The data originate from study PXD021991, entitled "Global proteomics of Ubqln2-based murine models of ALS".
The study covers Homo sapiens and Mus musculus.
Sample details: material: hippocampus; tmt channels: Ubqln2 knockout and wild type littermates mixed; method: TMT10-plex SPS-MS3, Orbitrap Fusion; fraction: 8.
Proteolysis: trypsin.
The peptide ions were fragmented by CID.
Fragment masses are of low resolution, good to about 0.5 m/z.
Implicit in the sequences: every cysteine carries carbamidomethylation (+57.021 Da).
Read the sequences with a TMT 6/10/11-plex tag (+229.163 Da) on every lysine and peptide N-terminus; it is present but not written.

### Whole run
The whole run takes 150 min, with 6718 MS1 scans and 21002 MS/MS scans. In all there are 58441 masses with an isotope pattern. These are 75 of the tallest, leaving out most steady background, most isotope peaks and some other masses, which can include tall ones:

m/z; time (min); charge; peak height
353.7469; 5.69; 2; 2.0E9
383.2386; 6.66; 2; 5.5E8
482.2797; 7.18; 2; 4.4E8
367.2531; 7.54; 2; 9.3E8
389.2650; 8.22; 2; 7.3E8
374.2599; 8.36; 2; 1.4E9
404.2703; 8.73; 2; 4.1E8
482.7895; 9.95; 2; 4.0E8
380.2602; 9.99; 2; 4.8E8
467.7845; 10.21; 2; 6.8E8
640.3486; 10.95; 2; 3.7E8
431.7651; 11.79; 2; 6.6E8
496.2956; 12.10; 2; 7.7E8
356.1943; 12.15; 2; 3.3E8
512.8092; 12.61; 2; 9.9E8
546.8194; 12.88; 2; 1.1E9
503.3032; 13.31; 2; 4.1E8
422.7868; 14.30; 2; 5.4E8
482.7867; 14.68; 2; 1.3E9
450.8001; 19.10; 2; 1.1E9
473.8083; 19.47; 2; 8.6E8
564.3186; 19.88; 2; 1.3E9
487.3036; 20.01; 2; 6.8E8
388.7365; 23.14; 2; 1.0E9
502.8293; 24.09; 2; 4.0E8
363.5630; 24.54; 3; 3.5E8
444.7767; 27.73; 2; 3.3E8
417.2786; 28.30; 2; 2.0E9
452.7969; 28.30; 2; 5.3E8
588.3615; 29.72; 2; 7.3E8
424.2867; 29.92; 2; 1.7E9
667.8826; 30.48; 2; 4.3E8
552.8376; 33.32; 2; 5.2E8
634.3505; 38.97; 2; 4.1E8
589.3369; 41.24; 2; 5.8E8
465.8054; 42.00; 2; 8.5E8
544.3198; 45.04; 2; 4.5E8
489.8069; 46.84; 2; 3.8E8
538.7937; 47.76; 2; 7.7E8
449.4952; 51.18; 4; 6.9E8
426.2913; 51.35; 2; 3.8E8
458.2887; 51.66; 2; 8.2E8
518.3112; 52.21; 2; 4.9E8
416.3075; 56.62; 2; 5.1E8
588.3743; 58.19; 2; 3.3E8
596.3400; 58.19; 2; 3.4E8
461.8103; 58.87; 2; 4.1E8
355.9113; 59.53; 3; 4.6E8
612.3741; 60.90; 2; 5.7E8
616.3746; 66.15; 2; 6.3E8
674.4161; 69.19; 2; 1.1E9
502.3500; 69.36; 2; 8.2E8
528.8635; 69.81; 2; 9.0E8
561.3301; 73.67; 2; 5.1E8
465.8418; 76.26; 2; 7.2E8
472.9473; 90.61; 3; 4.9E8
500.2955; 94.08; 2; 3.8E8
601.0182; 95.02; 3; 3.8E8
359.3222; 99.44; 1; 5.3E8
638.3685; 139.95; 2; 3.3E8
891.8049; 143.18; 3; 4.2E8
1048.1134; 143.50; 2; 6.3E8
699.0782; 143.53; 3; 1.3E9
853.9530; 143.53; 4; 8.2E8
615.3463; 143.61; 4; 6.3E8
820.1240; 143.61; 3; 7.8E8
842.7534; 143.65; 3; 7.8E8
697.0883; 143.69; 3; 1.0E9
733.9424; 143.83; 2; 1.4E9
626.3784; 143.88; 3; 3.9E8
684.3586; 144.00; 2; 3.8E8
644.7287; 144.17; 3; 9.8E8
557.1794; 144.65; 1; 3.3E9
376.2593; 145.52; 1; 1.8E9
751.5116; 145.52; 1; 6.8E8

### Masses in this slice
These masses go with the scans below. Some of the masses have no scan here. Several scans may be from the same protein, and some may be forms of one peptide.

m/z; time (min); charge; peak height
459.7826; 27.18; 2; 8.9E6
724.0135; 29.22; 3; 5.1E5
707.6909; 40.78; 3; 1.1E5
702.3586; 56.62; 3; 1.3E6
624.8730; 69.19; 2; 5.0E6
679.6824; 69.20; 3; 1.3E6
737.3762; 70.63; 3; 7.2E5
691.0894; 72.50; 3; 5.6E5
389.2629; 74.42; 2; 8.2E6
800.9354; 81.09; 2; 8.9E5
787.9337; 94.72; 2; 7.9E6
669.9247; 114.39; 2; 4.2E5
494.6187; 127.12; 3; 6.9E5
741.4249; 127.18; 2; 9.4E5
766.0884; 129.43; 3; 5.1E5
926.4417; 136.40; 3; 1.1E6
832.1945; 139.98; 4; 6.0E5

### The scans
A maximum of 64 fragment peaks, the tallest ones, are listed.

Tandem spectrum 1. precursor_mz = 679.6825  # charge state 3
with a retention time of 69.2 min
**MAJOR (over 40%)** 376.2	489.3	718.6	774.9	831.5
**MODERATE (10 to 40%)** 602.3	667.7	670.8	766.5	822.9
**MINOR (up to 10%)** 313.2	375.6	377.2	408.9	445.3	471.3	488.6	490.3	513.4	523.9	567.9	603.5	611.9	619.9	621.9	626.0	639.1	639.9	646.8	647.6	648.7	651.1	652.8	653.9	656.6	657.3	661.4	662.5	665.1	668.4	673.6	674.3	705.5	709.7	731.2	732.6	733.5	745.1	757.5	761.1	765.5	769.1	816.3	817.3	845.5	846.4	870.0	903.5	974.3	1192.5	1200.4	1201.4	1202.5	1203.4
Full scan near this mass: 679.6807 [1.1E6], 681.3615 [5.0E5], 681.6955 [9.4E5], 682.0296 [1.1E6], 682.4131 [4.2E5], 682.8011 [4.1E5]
Ions assigned: 376.2 y1; 489.3 y2; 602.3 y3; 845.5 y5; 567.9 y7(2+); 646.8 y9(2+); 445.3 b2; 816.3 b6; 903.5 b7; 1192.5 b9; 718.6 b11(2+); 774.9 b12(2+); 831.5 b13(2+); 471.3 y2-H2O; 822.9 b13-H2O(2+) or b13-NH3(2+); 377.2 y1 isotope; 490.3 y2 isotope; 603.5 y3 isotope; 817.3 b6 isotope
Candidate peptides:
#1 TNGDQASCENELLK | 0.99

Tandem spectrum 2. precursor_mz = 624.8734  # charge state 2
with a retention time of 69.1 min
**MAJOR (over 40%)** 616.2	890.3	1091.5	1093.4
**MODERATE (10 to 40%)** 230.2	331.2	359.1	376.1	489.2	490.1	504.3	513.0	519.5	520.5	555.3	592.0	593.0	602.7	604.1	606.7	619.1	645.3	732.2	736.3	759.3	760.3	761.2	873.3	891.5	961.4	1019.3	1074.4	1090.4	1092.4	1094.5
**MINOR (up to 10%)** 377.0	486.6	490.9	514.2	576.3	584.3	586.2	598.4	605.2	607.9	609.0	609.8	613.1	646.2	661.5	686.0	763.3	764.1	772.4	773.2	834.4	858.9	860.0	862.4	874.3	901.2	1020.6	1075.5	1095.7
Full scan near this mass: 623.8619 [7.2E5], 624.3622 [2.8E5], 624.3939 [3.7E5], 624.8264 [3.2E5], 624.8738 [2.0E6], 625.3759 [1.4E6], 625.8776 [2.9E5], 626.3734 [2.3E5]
Ions assigned: 376.1 y1; 489.2 y2; 645.3 y4; 759.3 y5; 890.3 y6; 359.1 b1; 490.1 b2; 604.1 b3; 873.3 b6; 586.2 b3-H2O; 331.2 a1; 576.3 a3; 732.2 a5; 377.0 y1 isotope; 605.2 b3 isotope; 646.2 y4 isotope; 874.3 b6 isotope; 891.5 y6 isotope
Candidate peptides:
#1 EMNGVLK | 0.98

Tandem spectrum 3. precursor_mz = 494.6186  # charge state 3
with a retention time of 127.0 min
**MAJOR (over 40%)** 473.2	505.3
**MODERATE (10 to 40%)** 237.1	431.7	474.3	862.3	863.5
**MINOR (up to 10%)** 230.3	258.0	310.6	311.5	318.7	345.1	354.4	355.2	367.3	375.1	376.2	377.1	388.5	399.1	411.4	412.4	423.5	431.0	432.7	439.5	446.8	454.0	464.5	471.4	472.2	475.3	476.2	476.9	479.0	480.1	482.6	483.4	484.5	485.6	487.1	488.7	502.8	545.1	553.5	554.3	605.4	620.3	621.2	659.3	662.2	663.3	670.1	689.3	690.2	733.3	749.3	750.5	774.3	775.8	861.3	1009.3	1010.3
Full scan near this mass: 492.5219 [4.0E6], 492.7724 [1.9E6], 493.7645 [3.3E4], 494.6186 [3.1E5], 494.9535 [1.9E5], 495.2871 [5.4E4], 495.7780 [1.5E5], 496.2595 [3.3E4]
Ions assigned: 376.2 y1; 473.2 y2; 237.1 y2(2+); 620.3 y3; 310.6 y3(2+); 749.3 y4; 345.1 b1; 605.4 b3; 733.3 b4; 367.3 b4(2+); 862.3 b5; 431.7 b5(2+); 1009.3 b6; 505.3 b6(2+); 488.7 prec-H2O(3+); 377.1 y1 isotope; 474.3 y2 isotope; 621.2 y3 isotope; 863.5 b5 isotope; 1010.3 b6 isotope
Candidate peptides:
#1 DFIQEFPK | 0.90
#2 ENFEILMK | 0.10
More than one peptide fits the precursor and some of the fragments.

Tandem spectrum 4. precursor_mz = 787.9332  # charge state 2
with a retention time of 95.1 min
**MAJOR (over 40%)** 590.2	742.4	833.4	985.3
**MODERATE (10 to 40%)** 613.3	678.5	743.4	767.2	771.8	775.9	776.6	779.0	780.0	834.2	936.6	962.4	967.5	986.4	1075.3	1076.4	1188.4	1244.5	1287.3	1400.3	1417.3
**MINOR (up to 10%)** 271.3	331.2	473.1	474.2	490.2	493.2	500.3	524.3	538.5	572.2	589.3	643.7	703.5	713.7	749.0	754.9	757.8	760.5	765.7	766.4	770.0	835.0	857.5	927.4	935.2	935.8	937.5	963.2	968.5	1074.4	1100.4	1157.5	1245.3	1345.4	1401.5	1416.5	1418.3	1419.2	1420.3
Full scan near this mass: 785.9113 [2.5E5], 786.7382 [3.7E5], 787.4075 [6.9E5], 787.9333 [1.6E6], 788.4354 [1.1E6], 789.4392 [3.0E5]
Ions assigned: 500.3 y4; 613.3 y5; 742.4 y6; 857.5 y7; 985.3 y8; 493.2 y8(2+); 1100.4 y9; 1157.5 y10; 1244.5 y11; 331.2 b1; 590.2 b4; 833.4 b6; 962.4 b7; 1075.3 b8; 1188.4 b9; 1287.3 b10; 967.5 y8-H2O; 572.2 b4-H2O; 779.0 prec-H2O(2+); 743.4 y6 isotope; 834.2 b6 isotope; 963.2 b7 isotope; 968.5 y8-H2O isotope; 986.4 y8 isotope; 1076.4 b8 isotope; 1245.3 y11 isotope
Candidate peptides:
#1 TSGN[Deamidated]QDEILVIR | 0.98

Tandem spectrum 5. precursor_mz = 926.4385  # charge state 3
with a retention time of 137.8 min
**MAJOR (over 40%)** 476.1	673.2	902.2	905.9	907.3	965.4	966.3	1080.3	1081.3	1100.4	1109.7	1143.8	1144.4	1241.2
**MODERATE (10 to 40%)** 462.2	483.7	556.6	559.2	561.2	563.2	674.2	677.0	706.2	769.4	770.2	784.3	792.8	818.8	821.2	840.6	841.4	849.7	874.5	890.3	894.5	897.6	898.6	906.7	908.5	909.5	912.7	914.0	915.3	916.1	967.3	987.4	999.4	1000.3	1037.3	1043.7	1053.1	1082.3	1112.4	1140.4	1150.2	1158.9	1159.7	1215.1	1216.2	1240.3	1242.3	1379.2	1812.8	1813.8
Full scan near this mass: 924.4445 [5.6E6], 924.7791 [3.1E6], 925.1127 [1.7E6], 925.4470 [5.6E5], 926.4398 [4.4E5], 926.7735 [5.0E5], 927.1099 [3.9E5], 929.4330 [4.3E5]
Ions assigned: nothing assigned
Candidate peptides: no reliable match

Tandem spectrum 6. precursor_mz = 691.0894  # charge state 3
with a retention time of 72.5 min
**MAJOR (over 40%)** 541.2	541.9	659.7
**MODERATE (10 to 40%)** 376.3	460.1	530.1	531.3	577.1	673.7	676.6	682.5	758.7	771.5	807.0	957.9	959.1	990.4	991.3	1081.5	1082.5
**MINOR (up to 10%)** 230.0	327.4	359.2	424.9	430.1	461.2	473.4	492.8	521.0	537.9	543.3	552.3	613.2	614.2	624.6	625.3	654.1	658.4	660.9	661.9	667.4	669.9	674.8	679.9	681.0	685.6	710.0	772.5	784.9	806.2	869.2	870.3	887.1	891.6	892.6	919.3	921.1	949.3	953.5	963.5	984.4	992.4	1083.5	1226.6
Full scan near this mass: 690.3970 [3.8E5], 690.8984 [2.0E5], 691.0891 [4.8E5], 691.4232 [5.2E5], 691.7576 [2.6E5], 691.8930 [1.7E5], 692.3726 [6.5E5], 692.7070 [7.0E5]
Ions assigned: 376.3 y1; 530.1 y3; 984.4 y5; 492.8 y5(2+); 1081.5 y6; 541.2 y6(2+); 577.1 y7(2+); 807.0 y12(2+); 919.3 b7; 990.4 b8; 771.5 b11(2+); 359.2 b1 or y1-NH3; 460.1 b2 or b7(2+)
Candidate peptides:
#1 ETPPPPAAPPKPGK | 0.99

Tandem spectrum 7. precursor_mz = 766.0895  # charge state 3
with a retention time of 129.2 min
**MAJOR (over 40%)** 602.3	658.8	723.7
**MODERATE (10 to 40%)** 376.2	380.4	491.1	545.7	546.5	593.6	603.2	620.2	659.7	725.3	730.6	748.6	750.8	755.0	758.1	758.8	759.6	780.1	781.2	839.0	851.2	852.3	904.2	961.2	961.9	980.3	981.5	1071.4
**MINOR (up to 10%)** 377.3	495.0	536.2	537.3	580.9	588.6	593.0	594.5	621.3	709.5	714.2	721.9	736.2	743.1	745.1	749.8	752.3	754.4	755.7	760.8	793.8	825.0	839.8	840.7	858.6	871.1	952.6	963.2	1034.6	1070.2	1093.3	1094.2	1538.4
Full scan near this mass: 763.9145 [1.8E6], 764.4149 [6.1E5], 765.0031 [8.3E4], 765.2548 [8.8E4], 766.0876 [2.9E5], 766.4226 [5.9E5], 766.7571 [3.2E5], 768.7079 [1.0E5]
Ions assigned: 376.2 y1; 491.1 y2; 620.2 y3; 780.1 y4; 851.2 y5; 980.3 y6; 1093.3 y7; 380.4 b3(2+); 545.7 b6(2+); 602.3 b7(2+); 658.8 b8(2+); 723.7 b9(2+); 758.8 b10(2+); 839.0 b11(2+); 961.2 b13(2+); 963.2 y6-NH3; 714.2 b9-H2O(2+); 377.3 y1 isotope; 621.3 y3 isotope; 852.3 y5 isotope
Candidate peptides:
#1 KGDMVTILEACEDK | 0.99

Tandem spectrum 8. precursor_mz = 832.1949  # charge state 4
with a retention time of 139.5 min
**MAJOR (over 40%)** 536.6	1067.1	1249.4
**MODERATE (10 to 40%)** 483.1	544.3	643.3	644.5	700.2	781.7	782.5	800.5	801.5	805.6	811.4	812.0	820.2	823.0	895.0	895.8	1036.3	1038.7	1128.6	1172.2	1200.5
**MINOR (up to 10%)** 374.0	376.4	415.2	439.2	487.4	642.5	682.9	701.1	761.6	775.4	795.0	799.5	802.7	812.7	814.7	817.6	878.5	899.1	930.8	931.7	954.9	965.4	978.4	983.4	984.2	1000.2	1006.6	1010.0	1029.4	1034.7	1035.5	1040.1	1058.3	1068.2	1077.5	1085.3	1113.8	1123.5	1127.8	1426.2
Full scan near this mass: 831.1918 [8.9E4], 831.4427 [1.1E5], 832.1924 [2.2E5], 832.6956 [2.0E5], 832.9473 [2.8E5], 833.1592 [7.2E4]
Ions assigned: 439.2 y8(2+); 536.6 y10(2+); 895.8 y17(2+); 930.8 y18(2+); 1010.0 y20(2+); 1038.7 y21(2+); 1067.1 y22(2+); 1123.5 y23(2+); 1172.2 y24(2+); 781.7 y24(3+); 1200.5 y25(2+); 1249.4 y26(2+); 374.0 b2; 487.4 b3; 544.3 b4; 643.3 b5; 700.2 b6; 983.4 b9; 1029.4 y21-H2O(2+); 811.4 b7-H2O; 965.4 b9-H2O; 701.1 b6 isotope
Candidate peptides:
#1 SGLGVGEPGPLGGSAAGESQM[Oxidation]GLPPPPAALRPR | 0.99

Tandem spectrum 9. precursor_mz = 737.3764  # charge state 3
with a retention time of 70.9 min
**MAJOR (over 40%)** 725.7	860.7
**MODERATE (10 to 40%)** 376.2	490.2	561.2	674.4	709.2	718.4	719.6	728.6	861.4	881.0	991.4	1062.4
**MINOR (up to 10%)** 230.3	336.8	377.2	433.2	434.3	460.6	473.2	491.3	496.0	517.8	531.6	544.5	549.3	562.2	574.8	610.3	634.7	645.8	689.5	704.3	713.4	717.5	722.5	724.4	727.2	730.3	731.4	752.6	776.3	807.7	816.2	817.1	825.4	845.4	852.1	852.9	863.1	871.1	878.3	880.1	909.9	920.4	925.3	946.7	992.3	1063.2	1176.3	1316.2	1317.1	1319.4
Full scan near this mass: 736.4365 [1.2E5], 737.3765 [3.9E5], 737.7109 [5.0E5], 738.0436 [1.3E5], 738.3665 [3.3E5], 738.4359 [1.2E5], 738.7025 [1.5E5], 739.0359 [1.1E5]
Ions assigned: 376.2 y1; 490.2 y2; 561.2 y3; 689.5 y4; 776.3 y5; 920.4 y7; 460.6 y7(2+); 517.8 y8(2+); 574.8 y9(2+); 610.3 y10(2+); 724.4 y12(2+); 878.3 b5; 991.4 b6; 1062.4 b7; 1176.3 b8; 645.8 b9(2+); 674.4 b10(2+); 717.5 b11(2+); 825.4 b13(2+); 860.7 b14(2+); 473.2 y2-NH3; 845.4 y6-H2O; 709.2 b11-H2O(2+) or b11-NH3(2+); 377.2 y1 isotope; 491.3 y2 isotope; 562.2 y3 isotope; 992.3 b6 isotope
Candidate peptides:
#1 QEEFDIANNGSSQANK | 0.99

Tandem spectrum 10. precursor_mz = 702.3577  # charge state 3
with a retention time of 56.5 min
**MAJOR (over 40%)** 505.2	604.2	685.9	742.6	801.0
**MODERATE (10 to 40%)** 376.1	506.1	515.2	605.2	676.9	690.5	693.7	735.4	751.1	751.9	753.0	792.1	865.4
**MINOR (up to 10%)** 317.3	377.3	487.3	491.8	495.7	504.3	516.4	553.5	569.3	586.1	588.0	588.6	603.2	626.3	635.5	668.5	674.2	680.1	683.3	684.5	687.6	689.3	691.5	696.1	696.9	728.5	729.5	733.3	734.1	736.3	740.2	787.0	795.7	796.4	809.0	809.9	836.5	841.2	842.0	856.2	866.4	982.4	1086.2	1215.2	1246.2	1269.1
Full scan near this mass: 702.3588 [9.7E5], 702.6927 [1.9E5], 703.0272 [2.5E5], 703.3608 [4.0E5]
Ions assigned: 376.1 y1; 505.2 y2; 604.2 y3; 735.4 y4; 683.3 y10(2+); 795.7 y12(2+); 515.2 b3; 740.2 b5; 982.4 b7; 685.9 b11(2+); 751.1 b12(2+); 801.0 b13(2+); 865.4 b14(2+); 676.9 b11-H2O(2+); 742.6 b12-H2O(2+); 856.2 b14-H2O(2+); 506.1 y2 isotope; 605.2 y3 isotope; 736.3 y4 isotope
Candidate peptides:
#1 SPTPQNQDGDTMVEK | 0.99

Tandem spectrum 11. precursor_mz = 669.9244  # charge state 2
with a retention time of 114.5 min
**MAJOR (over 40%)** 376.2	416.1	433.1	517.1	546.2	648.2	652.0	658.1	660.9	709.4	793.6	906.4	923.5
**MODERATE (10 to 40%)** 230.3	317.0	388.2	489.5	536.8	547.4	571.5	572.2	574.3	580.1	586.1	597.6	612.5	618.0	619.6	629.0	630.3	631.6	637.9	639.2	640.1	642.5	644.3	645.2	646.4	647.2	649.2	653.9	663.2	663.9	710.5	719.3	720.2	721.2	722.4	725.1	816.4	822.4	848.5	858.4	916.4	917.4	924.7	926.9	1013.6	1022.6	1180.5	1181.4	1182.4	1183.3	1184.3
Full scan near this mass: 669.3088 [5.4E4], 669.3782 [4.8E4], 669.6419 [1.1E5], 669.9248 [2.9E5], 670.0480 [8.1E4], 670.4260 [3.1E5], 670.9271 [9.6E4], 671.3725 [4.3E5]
Ions assigned: 376.2 y1; 433.1 y2; 546.2 y3; 709.4 y4; 822.4 y5; 923.5 y6; 1022.6 y7; 317.0 b1; 416.1 b2; 517.1 b3; 630.3 b4; 906.4 b6; 388.2 a2; 660.9 prec-H2O(2+); 547.4 y3 isotope; 710.5 y4 isotope; 924.7 y6 isotope
Candidate peptides:
#1 SVTIYLGK | 0.99

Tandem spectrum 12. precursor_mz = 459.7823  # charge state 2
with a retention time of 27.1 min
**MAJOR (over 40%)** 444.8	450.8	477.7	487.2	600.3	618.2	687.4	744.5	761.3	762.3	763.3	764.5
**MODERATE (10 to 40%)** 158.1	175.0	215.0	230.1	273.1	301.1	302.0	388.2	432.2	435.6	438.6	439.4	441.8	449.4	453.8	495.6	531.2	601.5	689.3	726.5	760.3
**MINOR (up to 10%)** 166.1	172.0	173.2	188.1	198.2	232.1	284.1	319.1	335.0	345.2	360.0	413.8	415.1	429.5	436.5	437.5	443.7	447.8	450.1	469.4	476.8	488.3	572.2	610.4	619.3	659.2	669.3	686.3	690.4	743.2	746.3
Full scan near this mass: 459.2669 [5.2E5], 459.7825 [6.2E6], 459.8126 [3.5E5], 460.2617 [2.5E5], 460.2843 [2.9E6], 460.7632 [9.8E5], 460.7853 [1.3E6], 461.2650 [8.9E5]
Ions assigned: 175.0 y1; 232.1 y2; 319.1 y3; 432.2 y4; 531.2 y5; 618.2 y6; 301.1 b1; 388.2 b2; 487.2 b3; 600.3 b4; 687.4 b5; 744.5 b6; 158.1 y1-NH3; 215.0 y2-NH3; 302.0 y3-NH3; 415.1 y4-NH3; 469.4 b3-H2O; 669.3 b5-H2O; 273.1 a1; 360.0 a2; 450.8 prec-H2O(2+); 488.3 b3 isotope; 601.5 b4 isotope; 619.3 y6 isotope
Candidate peptides:
#1 ASVLSGR | 0.99

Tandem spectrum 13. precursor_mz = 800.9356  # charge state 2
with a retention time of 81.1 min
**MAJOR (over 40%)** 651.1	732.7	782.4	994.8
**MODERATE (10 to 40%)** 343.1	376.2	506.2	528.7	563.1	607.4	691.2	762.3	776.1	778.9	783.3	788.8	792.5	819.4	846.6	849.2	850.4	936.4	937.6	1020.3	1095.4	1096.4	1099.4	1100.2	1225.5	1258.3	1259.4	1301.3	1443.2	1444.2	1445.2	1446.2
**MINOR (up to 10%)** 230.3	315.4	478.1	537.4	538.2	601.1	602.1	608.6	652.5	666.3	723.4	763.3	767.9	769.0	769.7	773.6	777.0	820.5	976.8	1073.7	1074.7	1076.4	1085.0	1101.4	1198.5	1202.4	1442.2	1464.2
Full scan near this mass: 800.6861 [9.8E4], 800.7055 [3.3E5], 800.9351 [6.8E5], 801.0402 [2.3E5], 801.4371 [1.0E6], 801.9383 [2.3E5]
Ions assigned: 376.2 y1; 782.4 y4; 994.8 y6; 1095.4 y7; 1258.3 y8; 343.1 b1; 506.2 b2; 607.4 b3; 819.4 b5; 1225.5 b8; 315.4 a1; 478.1 a2; 783.3 y4 isotope; 820.5 b5 isotope; 1259.4 y8 isotope
Candidate peptides:
#1 LYTPDNYEK | 0.99

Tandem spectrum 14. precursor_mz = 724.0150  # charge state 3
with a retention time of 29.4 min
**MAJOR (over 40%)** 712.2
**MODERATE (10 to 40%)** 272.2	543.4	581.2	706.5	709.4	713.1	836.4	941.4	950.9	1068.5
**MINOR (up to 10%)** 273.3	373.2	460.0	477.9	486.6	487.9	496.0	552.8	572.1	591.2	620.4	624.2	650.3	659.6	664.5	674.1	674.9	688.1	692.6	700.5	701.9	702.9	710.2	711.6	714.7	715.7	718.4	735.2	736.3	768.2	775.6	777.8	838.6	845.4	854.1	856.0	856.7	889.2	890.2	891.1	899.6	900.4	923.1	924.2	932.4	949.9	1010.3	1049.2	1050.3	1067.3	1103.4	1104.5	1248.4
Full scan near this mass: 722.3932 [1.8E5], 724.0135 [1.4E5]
Ions assigned: 272.2 y2; 373.2 y3; 620.4 y5; 735.2 y6; 836.4 y7; 1010.3 y9; 1067.3 y10; 581.2 b10(2+); 624.2 b11(2+); 856.0 b15(2+); 949.9 b17(2+); 543.4 b9-H2O(2+); 709.4 b13-H2O(2+); 941.4 b17-H2O(2+) or b17-NH3(2+); 736.3 y6 isotope
Candidate peptides:
#1 AQSASSQTLGSSTDCSTPR | 0.90

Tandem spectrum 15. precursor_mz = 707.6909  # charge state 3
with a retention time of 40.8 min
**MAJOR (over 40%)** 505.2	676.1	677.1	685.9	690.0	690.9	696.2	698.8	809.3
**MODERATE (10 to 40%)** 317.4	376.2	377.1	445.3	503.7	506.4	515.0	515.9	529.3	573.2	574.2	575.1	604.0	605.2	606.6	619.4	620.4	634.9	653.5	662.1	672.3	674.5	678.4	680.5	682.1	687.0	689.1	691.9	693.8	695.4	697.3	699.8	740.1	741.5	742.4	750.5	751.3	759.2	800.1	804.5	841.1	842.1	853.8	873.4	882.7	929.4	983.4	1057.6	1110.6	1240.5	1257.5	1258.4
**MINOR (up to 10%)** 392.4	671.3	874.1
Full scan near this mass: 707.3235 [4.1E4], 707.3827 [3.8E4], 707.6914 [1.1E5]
Against scan 10, this peptide measures about 16.00 Da heavier. Recurring here: that scan's b5, b11(2+), y1, y2 and y3. Shifted by that mass, divided by the ion's charge: scan 10's b12(2+) to 759.2, b13(2+) to 809.3, b14(2+) to 873.4.
Ions assigned: 376.2 y1; 505.2 y2; 604.0 y3; 740.1 b5; 685.9 b11(2+); 759.2 b12(2+); 809.3 b13(2+); 873.4 b14(2+); 750.5 b12-H2O(2+)
Candidate peptides:
#1 SPTPQNQDGDTM[Oxidation]VEK | 0.90

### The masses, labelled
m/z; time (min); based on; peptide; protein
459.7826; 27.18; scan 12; ASVLSGR; Raph1
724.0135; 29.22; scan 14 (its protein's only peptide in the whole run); AQSASSQTLGSSTDCSTPR; Tmem266 (rests on one peptide)
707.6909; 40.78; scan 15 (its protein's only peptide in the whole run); SPTPQNQDGDTM[Oxidation]VEK; Gramd1b (rests on one peptide)
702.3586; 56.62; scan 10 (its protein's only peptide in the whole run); SPTPQNQDGDTMVEK; Gramd1b (rests on one peptide)
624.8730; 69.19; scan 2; EMNGVLK; Mlycd
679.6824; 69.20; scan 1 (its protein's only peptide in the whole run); TNGDQASCENELLK; Insr (rests on one peptide)
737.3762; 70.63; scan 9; QEEFDIANNGSSQANK; Tpp2
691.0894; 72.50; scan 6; ETPPPPAAPPKPGK; Raph1
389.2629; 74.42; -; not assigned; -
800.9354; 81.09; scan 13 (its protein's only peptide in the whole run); LYTPDNYEK; Prickle1 (rests on one peptide)
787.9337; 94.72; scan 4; TSGN[Deamidated]QDEILVIR; Dnm1
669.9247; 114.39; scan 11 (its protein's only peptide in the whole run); SVTIYLGK; Sag (rests on one peptide)
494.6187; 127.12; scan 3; DFIQEFPK; -
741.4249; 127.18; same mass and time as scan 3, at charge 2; DFIQEFPK; -
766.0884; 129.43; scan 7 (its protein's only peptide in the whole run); KGDMVTILEACEDK; Matk (rests on one peptide)
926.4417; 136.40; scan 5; not assigned; -
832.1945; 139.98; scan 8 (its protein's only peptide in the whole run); SGLGVGEPGPLGGSAAGESQM[Oxidation]GLPPPPAALRPR; Gipc1 (rests on one peptide)

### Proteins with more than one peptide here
- Scans 6 and 12: 2 peptides of Ras association (RalGDS/AF-6) and pleckstrin homology domains 1 (Raph1, F2Z3U3). These scans cover residues 1031-1044 and 1065-1071 of its 1266 residues.